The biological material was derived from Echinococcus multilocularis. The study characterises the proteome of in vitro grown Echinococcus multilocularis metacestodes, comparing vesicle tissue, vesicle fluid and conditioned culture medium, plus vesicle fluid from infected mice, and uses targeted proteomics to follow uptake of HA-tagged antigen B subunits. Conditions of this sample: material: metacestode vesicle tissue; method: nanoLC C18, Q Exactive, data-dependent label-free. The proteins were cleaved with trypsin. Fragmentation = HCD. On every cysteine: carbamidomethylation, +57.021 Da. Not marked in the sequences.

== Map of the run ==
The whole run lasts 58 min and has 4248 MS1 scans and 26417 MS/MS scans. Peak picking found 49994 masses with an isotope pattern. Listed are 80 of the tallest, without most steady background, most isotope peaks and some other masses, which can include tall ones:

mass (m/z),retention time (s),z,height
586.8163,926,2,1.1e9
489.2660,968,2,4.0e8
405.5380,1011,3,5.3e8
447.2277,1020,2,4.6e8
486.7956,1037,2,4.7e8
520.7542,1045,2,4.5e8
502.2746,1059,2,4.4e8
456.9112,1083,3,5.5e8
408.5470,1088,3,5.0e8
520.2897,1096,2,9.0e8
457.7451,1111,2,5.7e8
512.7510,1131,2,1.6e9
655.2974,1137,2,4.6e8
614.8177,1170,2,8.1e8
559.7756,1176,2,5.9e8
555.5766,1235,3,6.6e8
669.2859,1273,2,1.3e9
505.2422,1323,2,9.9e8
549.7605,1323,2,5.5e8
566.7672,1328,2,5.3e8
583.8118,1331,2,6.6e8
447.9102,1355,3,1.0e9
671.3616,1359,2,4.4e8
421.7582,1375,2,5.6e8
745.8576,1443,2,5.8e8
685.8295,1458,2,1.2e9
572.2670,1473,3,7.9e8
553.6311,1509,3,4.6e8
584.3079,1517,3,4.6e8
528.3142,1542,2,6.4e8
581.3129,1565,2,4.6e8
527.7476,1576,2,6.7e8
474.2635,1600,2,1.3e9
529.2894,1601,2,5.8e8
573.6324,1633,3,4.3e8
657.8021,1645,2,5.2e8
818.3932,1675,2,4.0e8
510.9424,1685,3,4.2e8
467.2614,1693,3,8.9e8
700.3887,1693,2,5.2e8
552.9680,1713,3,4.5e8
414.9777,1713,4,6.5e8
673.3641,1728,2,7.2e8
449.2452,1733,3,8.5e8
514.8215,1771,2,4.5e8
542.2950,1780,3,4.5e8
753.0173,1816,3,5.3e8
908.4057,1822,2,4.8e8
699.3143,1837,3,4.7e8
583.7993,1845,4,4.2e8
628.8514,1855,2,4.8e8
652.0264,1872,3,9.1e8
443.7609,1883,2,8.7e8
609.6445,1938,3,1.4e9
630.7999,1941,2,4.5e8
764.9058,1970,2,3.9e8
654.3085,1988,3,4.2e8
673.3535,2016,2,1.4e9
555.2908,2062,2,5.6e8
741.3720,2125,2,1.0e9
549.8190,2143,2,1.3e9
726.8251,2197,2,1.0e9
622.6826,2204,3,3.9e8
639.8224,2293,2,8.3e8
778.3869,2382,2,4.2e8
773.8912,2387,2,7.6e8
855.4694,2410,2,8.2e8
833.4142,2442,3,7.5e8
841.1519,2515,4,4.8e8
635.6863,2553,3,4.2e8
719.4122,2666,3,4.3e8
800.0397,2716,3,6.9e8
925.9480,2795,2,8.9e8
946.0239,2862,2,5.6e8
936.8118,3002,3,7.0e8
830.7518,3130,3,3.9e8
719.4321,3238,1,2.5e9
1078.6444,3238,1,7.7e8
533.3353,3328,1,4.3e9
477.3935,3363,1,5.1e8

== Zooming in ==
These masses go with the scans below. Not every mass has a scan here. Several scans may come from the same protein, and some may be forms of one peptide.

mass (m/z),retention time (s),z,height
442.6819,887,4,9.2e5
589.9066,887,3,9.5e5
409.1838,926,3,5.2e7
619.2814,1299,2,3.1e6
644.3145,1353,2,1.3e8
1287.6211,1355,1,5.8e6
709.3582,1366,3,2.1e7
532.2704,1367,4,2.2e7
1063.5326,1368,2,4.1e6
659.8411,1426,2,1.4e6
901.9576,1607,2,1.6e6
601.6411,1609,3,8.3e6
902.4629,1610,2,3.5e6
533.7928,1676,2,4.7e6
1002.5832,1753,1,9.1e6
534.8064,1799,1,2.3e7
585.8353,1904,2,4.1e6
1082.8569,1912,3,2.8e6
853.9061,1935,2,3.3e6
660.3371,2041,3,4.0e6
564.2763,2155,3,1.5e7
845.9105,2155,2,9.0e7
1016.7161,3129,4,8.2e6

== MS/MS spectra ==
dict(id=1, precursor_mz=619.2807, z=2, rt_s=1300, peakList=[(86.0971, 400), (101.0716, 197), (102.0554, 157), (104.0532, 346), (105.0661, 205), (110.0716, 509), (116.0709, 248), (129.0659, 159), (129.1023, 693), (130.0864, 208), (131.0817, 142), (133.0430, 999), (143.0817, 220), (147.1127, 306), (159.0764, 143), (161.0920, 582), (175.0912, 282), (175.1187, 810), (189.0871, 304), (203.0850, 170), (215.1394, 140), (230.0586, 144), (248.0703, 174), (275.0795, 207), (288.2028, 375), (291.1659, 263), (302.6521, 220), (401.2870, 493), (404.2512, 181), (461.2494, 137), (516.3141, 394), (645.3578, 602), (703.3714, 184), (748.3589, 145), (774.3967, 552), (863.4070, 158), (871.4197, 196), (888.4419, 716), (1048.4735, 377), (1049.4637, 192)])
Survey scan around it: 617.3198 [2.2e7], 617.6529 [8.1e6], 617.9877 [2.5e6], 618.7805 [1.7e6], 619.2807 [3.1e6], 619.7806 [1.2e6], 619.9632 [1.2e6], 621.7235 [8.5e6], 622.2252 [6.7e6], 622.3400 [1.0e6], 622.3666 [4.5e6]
Peptide candidates:
1. TSCNEEDILR selected as M+1	fairly high
Explained peaks: 175.1187 -> y_1 | 288.2028 -> y_2 | 401.2870 -> y_3 | 516.3141 -> y_4 | 645.3578 -> y_5 | 774.3967 -> y_6 | 888.4419 -> y_7 | 1048.4735 -> y_8 | 189.0871 -> b_2 | 871.4197 -> y_7-NH3 | 161.0920 -> a_2 | 230.0586 -> internal-SC-H2O | 248.0703 -> internal-SC | 275.0795 -> internal-CN | 86.0971 -> imm(L/I) | 102.0554 -> imm(E) | 133.0430 -> imm(C(cam))
Apparently also in the isolation window: ELVHMQAGQCGNQIGSK (3+, m/z 619.63): 147.1127 -> y_1 | 291.1659 -> y_3 | 404.2512 -> y_4 | 703.3714 -> y_7 | 863.4070 -> y_8

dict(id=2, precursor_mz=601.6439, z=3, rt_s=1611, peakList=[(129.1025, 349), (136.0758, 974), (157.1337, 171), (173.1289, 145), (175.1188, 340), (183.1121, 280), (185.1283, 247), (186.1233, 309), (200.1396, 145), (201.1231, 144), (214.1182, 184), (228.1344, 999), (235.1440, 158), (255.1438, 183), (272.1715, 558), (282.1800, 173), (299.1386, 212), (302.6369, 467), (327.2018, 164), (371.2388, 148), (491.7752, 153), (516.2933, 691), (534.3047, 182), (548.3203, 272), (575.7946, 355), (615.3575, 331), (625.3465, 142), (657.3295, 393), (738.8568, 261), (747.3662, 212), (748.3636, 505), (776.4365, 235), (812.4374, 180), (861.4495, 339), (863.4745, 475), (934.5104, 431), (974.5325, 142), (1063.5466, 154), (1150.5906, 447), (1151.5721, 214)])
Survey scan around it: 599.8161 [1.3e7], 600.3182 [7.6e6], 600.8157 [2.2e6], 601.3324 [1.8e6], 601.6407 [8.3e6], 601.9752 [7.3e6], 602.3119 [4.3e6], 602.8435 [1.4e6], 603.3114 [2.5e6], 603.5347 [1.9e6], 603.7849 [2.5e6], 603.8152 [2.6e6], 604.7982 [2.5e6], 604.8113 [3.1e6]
Peptide candidates:
1. INVYYSEASGGKYVPR	fairly high
Source protein: Tubulin beta-1 chain (TUB-1, Q9NFZ7)
Explained peaks: 175.1188 -> y_1 | 272.1715 -> y_2 | 371.2388 -> y_3 | 186.1233 -> y_3++ | 534.3047 -> y_4 | 776.4365 -> y_7 | 863.4745 -> y_8 | 934.5104 -> y_9 | 1063.5466 -> y_10 | 1150.5906 -> y_11 | 575.7946 -> y_11++ | 657.3295 -> y_12++ | 738.8568 -> y_13++ | 228.1344 -> b_2 | 327.2018 -> b_3 | 255.1438 -> y_2-NH3 | 516.2933 -> y_4-H2O | 200.1396 -> a_2 | 214.1182 -> internal-NV | 136.0758 -> imm(Y)

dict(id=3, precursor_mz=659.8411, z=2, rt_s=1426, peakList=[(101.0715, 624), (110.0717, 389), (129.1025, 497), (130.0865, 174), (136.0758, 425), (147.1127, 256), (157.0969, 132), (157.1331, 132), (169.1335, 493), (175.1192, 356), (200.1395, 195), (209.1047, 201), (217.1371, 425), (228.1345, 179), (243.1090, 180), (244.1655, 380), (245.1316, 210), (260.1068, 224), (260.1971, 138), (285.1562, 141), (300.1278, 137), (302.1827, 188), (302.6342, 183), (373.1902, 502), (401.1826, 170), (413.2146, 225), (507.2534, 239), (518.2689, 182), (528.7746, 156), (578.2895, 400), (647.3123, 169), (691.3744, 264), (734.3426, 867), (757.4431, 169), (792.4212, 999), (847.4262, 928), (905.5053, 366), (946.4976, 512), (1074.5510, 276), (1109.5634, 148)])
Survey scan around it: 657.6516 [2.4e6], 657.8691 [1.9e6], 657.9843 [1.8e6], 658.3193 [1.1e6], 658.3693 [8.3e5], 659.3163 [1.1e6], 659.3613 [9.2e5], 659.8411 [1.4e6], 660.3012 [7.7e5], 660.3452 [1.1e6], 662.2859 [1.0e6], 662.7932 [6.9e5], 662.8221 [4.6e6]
Peptide candidates:
1. LMQVISEQNTR	high
Source protein: Protein piezo2 (EmuJ_000511100, A0A068Y6C2)
Explained peaks: 175.1192 -> y_1 | 518.2689 -> y_4 | 647.3123 -> y_5 | 734.3426 -> y_6 | 847.4262 -> y_7 | 946.4976 -> y_8 | 1074.5510 -> y_9 | 245.1316 -> b_2 | 373.1902 -> b_3 | 528.7746 -> y_9-H2O++ | 217.1371 -> a_2 | 101.0715 -> imm(Q)

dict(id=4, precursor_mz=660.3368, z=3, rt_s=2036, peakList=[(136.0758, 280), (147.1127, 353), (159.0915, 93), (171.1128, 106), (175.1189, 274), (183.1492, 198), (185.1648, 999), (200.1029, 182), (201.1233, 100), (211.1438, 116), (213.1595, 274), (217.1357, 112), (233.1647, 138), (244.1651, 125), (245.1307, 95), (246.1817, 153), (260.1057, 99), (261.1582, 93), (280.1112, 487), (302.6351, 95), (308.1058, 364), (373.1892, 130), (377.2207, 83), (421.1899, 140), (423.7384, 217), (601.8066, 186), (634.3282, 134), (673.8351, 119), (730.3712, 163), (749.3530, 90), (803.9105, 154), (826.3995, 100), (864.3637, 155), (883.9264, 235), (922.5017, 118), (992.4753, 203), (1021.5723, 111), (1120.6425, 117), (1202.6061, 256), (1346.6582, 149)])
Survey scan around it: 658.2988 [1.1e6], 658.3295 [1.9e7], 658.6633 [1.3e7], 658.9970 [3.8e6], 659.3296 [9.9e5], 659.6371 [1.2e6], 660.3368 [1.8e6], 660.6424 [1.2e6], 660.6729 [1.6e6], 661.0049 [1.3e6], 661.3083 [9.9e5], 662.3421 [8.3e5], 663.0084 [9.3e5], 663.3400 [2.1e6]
Peptide candidates:
1. IVCFIGSPIKDDGAEMVK	high
Source protein: 26S proteasome non-ATPase regulatory subunit 4 (EmuJ_000725300, A0A068YBW6)
Explained peaks: 147.1127 -> y_1 | 246.1817 -> y_2 | 377.2207 -> y_3 | 634.3282 -> y_6 | 749.3530 -> y_7 | 992.4753 -> y_9 | 1202.6061 -> y_11 | 601.8066 -> y_11++ | 1346.6582 -> y_13 | 673.8351 -> y_13++ | 730.3712 -> y_14++ | 803.9105 -> y_15++ | 883.9264 -> y_16++ | 213.1595 -> b_2 | 373.1892 -> b_3 | 185.1648 -> a_2 | 171.1128 -> internal-IG | 183.1492 -> internal-PI-CO | 211.1438 -> internal-PI | 233.1647 -> internal-FI-CO | 260.1057 -> internal-VC | 261.1582 -> internal-FI | 280.1112 -> internal-CF-CO | 308.1058 -> internal-CF | 421.1899 -> internal-CFI

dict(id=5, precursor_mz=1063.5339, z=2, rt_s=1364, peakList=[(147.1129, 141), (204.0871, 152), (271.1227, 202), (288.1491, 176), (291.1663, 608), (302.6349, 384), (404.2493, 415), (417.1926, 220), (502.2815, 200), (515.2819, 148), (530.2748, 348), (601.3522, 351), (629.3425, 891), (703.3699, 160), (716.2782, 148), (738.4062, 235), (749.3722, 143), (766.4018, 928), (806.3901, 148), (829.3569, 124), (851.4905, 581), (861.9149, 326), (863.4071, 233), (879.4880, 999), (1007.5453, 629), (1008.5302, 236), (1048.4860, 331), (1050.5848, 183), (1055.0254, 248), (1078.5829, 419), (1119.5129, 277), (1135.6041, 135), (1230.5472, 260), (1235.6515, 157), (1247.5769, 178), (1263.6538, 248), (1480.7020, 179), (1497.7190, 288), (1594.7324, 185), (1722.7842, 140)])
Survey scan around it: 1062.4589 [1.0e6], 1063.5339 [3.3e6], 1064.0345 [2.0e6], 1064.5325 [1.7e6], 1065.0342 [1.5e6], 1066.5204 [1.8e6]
Peptide candidates:
1. MREIVHIQAGQCGNQIGSK	high
Source protein: Tubulin beta-1 chain (TUB-1, Q9NFZ7)
Explained peaks: 147.1129 -> y_1 | 291.1663 -> y_3 | 404.2493 -> y_4 | 703.3699 -> y_7 | 863.4071 -> y_8 | 1048.4860 -> y_10 | 1119.5129 -> y_11 | 1247.5769 -> y_12 | 1497.7190 -> y_14 | 749.3722 -> y_14++ | 288.1491 -> b_2 | 417.1926 -> b_3 | 530.2748 -> b_4 | 629.3425 -> b_5 | 766.4018 -> b_6 | 879.4880 -> b_7 | 1007.5453 -> b_8 | 1078.5829 -> b_9 | 1135.6041 -> b_10 | 1263.6538 -> b_11 | 1480.7020 -> b_13 | 861.9149 -> b_15++ | 515.2819 -> y_5-NH3 | 1230.5472 -> y_12-NH3 | 271.1227 -> b_2-NH3 | 502.2815 -> a_4 | 601.3522 -> a_5 | 738.4062 -> a_6 | 851.4905 -> a_7 | 1050.5848 -> a_9 | 1055.0254 -> parent-NH3++

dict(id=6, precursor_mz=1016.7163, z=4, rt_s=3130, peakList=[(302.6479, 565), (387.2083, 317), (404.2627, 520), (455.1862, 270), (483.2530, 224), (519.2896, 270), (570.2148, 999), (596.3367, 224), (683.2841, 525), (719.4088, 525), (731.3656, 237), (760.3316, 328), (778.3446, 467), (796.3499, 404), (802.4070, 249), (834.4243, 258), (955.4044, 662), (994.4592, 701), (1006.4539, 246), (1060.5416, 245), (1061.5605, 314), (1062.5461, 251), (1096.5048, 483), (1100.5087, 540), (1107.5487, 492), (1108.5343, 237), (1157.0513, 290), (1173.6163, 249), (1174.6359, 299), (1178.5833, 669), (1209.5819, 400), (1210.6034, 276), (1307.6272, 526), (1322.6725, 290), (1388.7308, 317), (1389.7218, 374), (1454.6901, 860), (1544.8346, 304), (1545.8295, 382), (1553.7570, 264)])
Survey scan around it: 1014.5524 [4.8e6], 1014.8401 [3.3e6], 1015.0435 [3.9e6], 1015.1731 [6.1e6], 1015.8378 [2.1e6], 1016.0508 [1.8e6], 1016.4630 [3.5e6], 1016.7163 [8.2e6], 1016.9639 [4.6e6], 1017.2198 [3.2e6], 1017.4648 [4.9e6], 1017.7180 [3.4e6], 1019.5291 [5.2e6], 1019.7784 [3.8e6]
Peptide candidates: unknown

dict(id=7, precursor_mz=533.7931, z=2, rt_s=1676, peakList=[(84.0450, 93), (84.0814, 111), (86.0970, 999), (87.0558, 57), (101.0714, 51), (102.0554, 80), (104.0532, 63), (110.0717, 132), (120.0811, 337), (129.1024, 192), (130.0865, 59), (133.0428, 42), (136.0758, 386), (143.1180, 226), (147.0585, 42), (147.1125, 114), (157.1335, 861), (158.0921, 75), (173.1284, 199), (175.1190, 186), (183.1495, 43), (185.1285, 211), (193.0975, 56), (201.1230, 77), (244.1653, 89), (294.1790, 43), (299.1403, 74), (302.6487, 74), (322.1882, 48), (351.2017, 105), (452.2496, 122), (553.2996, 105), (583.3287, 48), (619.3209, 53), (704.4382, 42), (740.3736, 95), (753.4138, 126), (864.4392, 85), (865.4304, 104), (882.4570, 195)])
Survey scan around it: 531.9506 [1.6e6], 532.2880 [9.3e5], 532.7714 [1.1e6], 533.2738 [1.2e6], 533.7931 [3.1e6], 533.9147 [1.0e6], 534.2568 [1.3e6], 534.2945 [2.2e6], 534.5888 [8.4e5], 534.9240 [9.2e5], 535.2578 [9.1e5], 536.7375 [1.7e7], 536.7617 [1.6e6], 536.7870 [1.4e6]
Peptide candidates:
1. AIESLTTGFK	high
Source protein: 26S proteasome non-ATPase regulatory subunit 4 (EmuJ_000725300, A0A068YBW6)
Explained peaks: 147.1125 -> y_1 | 294.1790 -> y_2 | 351.2017 -> y_3 | 452.2496 -> y_4 | 553.2996 -> y_5 | 753.4138 -> y_7 | 882.4570 -> y_8 | 185.1285 -> b_2 | 129.1024 -> y_1-H2O | 130.0865 -> y_1-NH3 | 864.4392 -> y_8-H2O | 865.4304 -> y_8-NH3 | 157.1335 -> a_2 | 173.1284 -> internal-SL-CO | 201.1230 -> internal-SL | 84.0450 -> imm(E-H2O) | 84.0814 -> imm(K-NH3) | 86.0970 -> imm(L/I) | 102.0554 -> imm(E) | 120.0811 -> imm(F)

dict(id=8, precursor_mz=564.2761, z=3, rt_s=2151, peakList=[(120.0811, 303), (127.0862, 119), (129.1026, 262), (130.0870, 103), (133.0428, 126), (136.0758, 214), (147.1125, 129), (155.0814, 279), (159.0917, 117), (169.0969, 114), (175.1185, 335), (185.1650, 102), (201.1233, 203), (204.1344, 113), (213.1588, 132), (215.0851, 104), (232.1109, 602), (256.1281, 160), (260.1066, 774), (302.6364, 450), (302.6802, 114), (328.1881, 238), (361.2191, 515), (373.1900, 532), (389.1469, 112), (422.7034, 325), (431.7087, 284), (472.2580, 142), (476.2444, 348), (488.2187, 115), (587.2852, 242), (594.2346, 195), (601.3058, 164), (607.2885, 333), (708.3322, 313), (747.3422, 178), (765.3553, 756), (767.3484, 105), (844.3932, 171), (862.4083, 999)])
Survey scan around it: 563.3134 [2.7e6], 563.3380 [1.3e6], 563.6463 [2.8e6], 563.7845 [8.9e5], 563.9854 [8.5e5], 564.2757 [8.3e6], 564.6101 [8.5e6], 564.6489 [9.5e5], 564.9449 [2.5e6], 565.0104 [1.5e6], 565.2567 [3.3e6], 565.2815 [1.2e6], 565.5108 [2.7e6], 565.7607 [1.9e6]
Peptide candidates:
1. CVLVDLEPGTMDSVR	high
Source protein: Tubulin beta-1 chain (TUB-1, Q9NFZ7)
Explained peaks: 175.1185 -> y_1 | 361.2191 -> y_3 | 476.2444 -> y_4 | 607.2885 -> y_5 | 708.3322 -> y_6 | 765.3553 -> y_7 | 862.4083 -> y_8 | 431.7087 -> y_8++ | 260.1066 -> b_2 | 373.1900 -> b_3 | 472.2580 -> b_4 | 587.2852 -> b_5 | 747.3422 -> y_7-H2O | 844.3932 -> y_8-H2O | 422.7034 -> y_8-H2O++ | 133.0428 -> a_1 | 232.1109 -> a_2 | 127.0862 -> internal-PG-CO | 155.0814 -> internal-PG | 185.1650 -> internal-VL-CO | 213.1588 -> internal-VL | 256.1281 -> internal-PGT | 328.1881 -> internal-LVD

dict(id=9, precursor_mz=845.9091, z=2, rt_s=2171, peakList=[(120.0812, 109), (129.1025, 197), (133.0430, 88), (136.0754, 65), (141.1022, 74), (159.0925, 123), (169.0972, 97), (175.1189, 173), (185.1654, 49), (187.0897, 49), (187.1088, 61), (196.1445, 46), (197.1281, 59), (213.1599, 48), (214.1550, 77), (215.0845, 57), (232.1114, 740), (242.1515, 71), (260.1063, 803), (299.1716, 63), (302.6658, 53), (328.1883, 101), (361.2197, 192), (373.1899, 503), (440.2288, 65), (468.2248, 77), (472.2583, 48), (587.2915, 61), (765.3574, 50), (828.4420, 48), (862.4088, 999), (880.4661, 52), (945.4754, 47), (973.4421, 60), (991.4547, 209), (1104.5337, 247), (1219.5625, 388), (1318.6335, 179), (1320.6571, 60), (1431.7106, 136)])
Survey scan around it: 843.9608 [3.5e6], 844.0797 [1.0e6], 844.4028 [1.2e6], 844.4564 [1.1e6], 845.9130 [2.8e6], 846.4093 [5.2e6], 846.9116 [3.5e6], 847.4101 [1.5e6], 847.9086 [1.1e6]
The same neutral mass as scan 8, in a different charge state and at about the same time. Shared peaks include scan 8's b_2, b_3, b_4, b_5, y_1, y_3, y_7 and y_8.
Peptide candidates:
1. CVLVDLEPGTMDSVR	high
Source protein: Tubulin beta-1 chain (TUB-1, Q9NFZ7)
Explained peaks: 175.1189 -> y_1 | 361.2197 -> y_3 | 765.3574 -> y_7 | 862.4088 -> y_8 | 991.4547 -> y_9 | 1104.5337 -> y_10 | 1219.5625 -> y_11 | 1318.6335 -> y_12 | 1431.7106 -> y_13 | 260.1063 -> b_2 | 373.1899 -> b_3 | 472.2583 -> b_4 | 587.2915 -> b_5 | 973.4421 -> y_9-H2O | 133.0430 -> a_1 | 232.1114 -> a_2 | 169.0972 -> internal-SV-H2O | 185.1654 -> internal-VL-CO | 187.1088 -> internal-SV | 213.1599 -> internal-VL | 328.1883 -> internal-LVD

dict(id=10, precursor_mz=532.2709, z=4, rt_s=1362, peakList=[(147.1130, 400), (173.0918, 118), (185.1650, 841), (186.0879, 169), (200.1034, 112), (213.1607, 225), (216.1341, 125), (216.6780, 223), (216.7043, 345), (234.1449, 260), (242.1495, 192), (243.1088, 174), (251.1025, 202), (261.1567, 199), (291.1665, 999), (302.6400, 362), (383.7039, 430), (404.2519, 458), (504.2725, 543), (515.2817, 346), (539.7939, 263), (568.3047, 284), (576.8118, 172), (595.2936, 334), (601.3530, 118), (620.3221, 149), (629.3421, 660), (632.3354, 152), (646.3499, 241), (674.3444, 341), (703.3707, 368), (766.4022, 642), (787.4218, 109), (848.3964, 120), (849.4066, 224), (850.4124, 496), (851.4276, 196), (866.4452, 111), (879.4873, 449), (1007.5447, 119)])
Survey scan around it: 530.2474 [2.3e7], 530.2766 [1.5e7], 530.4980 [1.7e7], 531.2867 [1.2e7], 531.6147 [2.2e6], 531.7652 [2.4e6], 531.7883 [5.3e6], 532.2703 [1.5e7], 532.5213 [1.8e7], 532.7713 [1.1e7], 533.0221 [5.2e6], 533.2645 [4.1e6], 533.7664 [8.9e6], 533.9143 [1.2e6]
Same neutral mass as scan 5, in a different charge state and at about the same time. Recurring here: that scan's b_5, b_6, b_7, b_8, y_1, y_3, y_4 and y_7.
Peptide candidates:
1. MREIVHIQAGQCGNQIGSK	high
Source protein: Tubulin beta-1 chain (TUB-1, Q9NFZ7)
Explained peaks: 147.1130 -> y_1 | 234.1449 -> y_2 | 291.1665 -> y_3 | 404.2519 -> y_4 | 646.3499 -> y_6 | 703.3707 -> y_7 | 629.3421 -> b_5 | 766.4022 -> b_6 | 383.7039 -> b_6++ | 879.4873 -> b_7 | 1007.5447 -> b_8 | 504.2725 -> b_8++ | 539.7939 -> b_9++ | 568.3047 -> b_10++ | 632.3354 -> b_11++ | 216.1341 -> y_2-H2O | 515.2817 -> y_5-NH3 | 601.3530 -> a_5 | 185.1650 -> internal-IV-CO | 186.0879 -> internal-GQ | 200.1034 -> internal-QA | 213.1607 -> internal-IV | 242.1495 -> internal-IQ | 243.1088 -> internal-NQ

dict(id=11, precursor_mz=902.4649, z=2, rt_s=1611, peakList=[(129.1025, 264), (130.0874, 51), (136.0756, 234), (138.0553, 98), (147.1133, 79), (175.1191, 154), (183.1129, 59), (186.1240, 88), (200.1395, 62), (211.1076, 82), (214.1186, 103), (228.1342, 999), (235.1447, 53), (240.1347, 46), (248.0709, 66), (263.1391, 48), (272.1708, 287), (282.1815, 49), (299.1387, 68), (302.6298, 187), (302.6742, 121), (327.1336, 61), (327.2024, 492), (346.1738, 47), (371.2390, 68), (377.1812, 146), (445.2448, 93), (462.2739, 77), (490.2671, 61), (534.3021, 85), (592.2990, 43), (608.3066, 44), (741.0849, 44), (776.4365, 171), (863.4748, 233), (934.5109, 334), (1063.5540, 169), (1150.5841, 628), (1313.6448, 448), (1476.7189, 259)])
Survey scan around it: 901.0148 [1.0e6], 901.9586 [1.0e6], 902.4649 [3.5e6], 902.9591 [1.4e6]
Peptide candidates:
1. INVYYSEASGGKYVPR selected as M+1	fairly high
Source protein: Tubulin beta-1 chain (TUB-1, Q9NFZ7)
Explained peaks: 175.1191 -> y_1 | 272.1708 -> y_2 | 371.2390 -> y_3 | 534.3021 -> y_4 | 776.4365 -> y_7 | 863.4748 -> y_8 | 934.5109 -> y_9 | 1063.5540 -> y_10 | 1150.5841 -> y_11 | 1313.6448 -> y_12 | 1476.7189 -> y_13 | 228.1342 -> b_2 | 327.2024 -> b_3 | 490.2671 -> b_4 | 211.1076 -> b_2-NH3 | 200.1395 -> a_2 | 462.2739 -> a_4 | 186.1240 -> internal-GK | 214.1186 -> internal-NV | 235.1447 -> internal-VY-CO | 263.1391 -> internal-VY | 299.1387 -> internal-YY-CO | 327.1336 -> internal-YY | 377.1812 -> internal-NVY | 136.0756 -> imm(Y)

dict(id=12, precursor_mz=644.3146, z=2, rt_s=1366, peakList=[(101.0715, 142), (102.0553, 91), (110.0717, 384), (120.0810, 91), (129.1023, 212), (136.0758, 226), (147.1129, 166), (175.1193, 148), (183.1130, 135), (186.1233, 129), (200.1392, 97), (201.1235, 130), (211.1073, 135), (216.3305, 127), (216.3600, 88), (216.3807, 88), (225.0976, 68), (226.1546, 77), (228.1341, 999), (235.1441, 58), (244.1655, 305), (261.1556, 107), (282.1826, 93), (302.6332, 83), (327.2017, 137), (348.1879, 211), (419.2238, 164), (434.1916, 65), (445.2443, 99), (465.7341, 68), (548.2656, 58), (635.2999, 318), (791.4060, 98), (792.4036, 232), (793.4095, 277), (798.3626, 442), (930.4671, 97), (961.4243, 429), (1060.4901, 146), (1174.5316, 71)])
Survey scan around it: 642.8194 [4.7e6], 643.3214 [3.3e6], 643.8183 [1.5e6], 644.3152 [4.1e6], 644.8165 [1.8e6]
Relative to scan 2, the neutral mass is about 515.30 Da lighter. Recurring here: that scan's b_2 and b_3. Shifted by that mass: scan 2's y_8 to 348.1879 (y_4 here), y_9 to 419.2238 (y_5 here), y_11 to 635.2999 (y_7 here).
Peptide candidates:
1. INVYYSEASGGK	high
Source protein: Tubulin beta-1 chain (TUB-1, Q9NFZ7)
Explained peaks: 147.1129 -> y_1 | 261.1556 -> y_3 | 348.1879 -> y_4 | 419.2238 -> y_5 | 548.2656 -> y_6 | 635.2999 -> y_7 | 798.3626 -> y_8 | 961.4243 -> y_9 | 1060.4901 -> y_10 | 1174.5316 -> y_11 | 228.1341 -> b_2 | 327.2017 -> b_3 | 129.1023 -> y_1-H2O | 186.1233 -> y_2-H2O | 211.1073 -> b_2-NH3 | 200.1392 -> a_2 | 102.0553 -> imm(E) | 136.0758 -> imm(Y)

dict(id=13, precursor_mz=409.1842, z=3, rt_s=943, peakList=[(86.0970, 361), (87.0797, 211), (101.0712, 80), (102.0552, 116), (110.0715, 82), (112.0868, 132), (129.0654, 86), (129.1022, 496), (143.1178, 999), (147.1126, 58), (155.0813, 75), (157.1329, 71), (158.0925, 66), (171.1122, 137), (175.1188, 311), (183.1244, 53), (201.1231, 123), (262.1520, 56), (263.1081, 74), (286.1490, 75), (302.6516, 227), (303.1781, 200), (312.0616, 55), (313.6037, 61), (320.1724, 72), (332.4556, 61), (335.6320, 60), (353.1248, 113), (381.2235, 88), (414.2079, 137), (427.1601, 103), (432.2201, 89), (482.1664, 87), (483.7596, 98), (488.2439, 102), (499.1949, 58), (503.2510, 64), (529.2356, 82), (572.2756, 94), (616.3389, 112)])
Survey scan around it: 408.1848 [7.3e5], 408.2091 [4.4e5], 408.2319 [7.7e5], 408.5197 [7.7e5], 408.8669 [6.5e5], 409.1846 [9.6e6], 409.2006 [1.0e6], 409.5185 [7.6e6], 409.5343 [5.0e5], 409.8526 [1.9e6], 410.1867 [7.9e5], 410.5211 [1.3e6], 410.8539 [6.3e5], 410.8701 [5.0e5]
Peptide candidates: no peptide assigned

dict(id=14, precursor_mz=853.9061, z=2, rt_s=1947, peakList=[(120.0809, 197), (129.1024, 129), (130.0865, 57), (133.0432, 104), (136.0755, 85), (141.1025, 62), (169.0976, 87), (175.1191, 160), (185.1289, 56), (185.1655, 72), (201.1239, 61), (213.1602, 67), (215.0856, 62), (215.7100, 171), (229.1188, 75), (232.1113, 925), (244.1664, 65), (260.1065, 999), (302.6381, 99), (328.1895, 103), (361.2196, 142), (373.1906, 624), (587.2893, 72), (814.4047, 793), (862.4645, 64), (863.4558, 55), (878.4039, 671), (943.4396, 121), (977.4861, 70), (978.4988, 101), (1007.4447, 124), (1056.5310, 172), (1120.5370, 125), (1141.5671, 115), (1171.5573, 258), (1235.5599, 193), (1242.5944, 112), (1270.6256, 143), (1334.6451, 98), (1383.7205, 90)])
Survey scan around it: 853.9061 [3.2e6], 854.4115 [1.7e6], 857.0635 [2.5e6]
Relative to scan 8, the neutral mass is about 15.99 Da heavier. The peaks in common include that scan's b_2, b_3, b_5, y_1 and y_3. Shifted by that mass: that scan's y_8 to 878.4039.
Peptide candidates:
1. CVLVDLEPGTM[Oxidation]DSVR	high
Source protein: Tubulin beta-1 chain (TUB-1, Q9NFZ7)
Explained peaks: 175.1191 -> y_1 | 361.2196 -> y_3 | 878.4039 -> y_8 | 1007.4447 -> y_9 | 1120.5370 -> y_10 | 1235.5599 -> y_11 | 260.1065 -> b_2 | 373.1906 -> b_3 | 587.2893 -> b_5 | 814.4047 -> y_8-CH4SO | 1056.5310 -> y_10-CH4SO | 1171.5573 -> y_11-CH4SO | 1270.6256 -> y_12-CH4SO | 1383.7205 -> y_13-CH4SO | 133.0432 -> a_1 | 232.1113 -> a_2 | 185.1655 -> internal-VL-CO | 201.1239 -> internal-DL-CO | 213.1602 -> internal-VL | 229.1188 -> internal-DL | 328.1895 -> internal-LVD

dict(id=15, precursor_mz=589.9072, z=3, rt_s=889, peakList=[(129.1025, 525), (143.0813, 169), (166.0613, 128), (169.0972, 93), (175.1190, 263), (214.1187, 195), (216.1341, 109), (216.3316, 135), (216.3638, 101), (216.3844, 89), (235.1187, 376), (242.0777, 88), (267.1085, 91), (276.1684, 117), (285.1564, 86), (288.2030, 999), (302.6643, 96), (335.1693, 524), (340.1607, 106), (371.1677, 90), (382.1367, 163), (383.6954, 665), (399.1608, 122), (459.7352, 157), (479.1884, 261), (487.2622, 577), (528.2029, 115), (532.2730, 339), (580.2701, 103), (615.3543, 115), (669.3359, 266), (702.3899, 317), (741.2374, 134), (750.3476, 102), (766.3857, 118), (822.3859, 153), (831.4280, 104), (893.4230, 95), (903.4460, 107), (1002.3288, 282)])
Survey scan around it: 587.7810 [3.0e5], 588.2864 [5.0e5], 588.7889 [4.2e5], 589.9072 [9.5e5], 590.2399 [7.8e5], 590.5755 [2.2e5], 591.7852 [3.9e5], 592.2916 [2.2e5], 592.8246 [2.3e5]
Peptide candidates:
1. SSSHEDEDDPHEDLR	high
Source protein: LNS2 Lipin Ned1 Smp2 (EmuJ_001180400, A0A068XUC8)
Explained peaks: 175.1190 -> y_1 | 288.2030 -> y_2 | 532.2730 -> y_4 | 669.3359 -> y_5 | 335.1693 -> y_5++ | 766.3857 -> y_6 | 383.6954 -> y_6++ | 399.1608 -> b_4 | 528.2029 -> b_5 | 1002.3288 -> b_9 | 371.1677 -> a_4 | 235.1187 -> internal-PH | 267.1085 -> internal-HE | 382.1367 -> internal-HED | 479.1884 -> internal-DPHE

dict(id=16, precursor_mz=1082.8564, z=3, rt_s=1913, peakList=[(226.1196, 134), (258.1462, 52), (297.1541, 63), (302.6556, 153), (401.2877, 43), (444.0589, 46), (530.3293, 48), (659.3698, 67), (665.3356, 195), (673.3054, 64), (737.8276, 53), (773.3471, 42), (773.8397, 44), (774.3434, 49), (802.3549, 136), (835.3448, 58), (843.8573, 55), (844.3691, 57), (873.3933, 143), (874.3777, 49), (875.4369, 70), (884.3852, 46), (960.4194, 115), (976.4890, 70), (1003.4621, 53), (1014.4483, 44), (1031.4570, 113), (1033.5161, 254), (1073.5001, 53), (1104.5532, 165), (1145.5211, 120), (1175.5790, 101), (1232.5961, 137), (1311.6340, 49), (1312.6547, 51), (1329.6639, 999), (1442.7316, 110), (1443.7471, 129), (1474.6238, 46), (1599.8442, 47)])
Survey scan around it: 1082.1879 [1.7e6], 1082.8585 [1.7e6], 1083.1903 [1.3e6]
Peptide candidates:
1. MRQEQEASANSGGQATGVLPGAAGTSEEELLR selected as M+2	high
Source protein: 26S proteasome non-ATPase regulatory subunit 4 (EmuJ_000725300, A0A068YBW6)
Explained peaks: 401.2877 -> y_3 | 530.3293 -> y_4 | 659.3698 -> y_5 | 875.4369 -> y_7 | 976.4890 -> y_8 | 1033.5161 -> y_9 | 1104.5532 -> y_10 | 1175.5790 -> y_11 | 1232.5961 -> y_12 | 1329.6639 -> y_13 | 665.3356 -> y_13++ | 1442.7316 -> y_14 | 673.3054 -> b_5 | 802.3549 -> b_6 | 873.3933 -> b_7 | 960.4194 -> b_8 | 1031.4570 -> b_9 | 1145.5211 -> b_10 | 1474.6238 -> b_14 | 737.8276 -> b_14++ | 773.3471 -> b_15++ | 1311.6340 -> y_13-H2O | 1312.6547 -> y_13-NH3 | 1014.4483 -> b_9-NH3 | 843.8573 -> b_17-NH3++ | 1003.4621 -> a_9 | 226.1196 -> internal-PGA | 258.1462 -> internal-TGV | 297.1541 -> internal-PGAA | 1443.7471 -> y_14 isotope

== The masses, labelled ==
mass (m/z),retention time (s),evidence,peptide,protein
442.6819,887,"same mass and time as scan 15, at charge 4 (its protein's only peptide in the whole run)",SSSHEDEDDPHEDLR,LNS2 Lipin Ned1 Smp2 (A0A068XUC8) (rests on one peptide)
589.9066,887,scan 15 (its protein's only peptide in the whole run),SSSHEDEDDPHEDLR,LNS2 Lipin Ned1 Smp2 (A0A068XUC8) (rests on one peptide)
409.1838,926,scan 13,unassigned,-
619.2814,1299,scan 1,TSCNEEDILR selected as M+1,-
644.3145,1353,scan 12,INVYYSEASGGK,TUB-1
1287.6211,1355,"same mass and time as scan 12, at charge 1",INVYYSEASGGK,TUB-1
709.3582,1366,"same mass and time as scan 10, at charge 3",MREIVHIQAGQCGNQIGSK,TUB-1
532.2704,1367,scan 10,MREIVHIQAGQCGNQIGSK,TUB-1
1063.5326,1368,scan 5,MREIVHIQAGQCGNQIGSK,TUB-1
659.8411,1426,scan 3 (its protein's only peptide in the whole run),LMQVISEQNTR,Protein piezo2 (A0A068Y6C2) (rests on one peptide)
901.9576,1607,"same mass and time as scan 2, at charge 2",INVYYSEASGGKYVPR,TUB-1
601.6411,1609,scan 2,INVYYSEASGGKYVPR,TUB-1
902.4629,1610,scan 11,INVYYSEASGGKYVPR selected as M+1,TUB-1
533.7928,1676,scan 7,AIESLTTGFK,26S proteasome non-ATPase regulatory subunit 4 (A0A068YBW6)
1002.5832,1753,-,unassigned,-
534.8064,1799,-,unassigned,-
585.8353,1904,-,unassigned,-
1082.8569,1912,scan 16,MRQEQEASANSGGQATGVLPGAAGTSEEELLR selected as M+2,26S proteasome non-ATPase regulatory subunit 4 (A0A068YBW6)
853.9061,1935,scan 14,CVLVDLEPGTM[Oxidation]DSVR,TUB-1
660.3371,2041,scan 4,IVCFIGSPIKDDGAEMVK,26S proteasome non-ATPase regulatory subunit 4 (A0A068YBW6)
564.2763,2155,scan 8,CVLVDLEPGTMDSVR,TUB-1
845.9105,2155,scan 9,CVLVDLEPGTMDSVR,TUB-1
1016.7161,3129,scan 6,unassigned,-

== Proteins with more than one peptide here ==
- Scans 2, 5, 8, 9, 10, 11, 12 and 14: 4 peptides of Tubulin beta-1 chain (TUB-1, Q9NFZ7). These scans cover residues 1-19 and 47-77 of its 448 residues.
- Scans 4, 7 and 16: 3 peptides of 26S proteasome non-ATPase regulatory subunit 4 (EmuJ_000725300, A0A068YBW6). These scans cover residues 104-121, 225-256 and 394-403 of its 429 residues.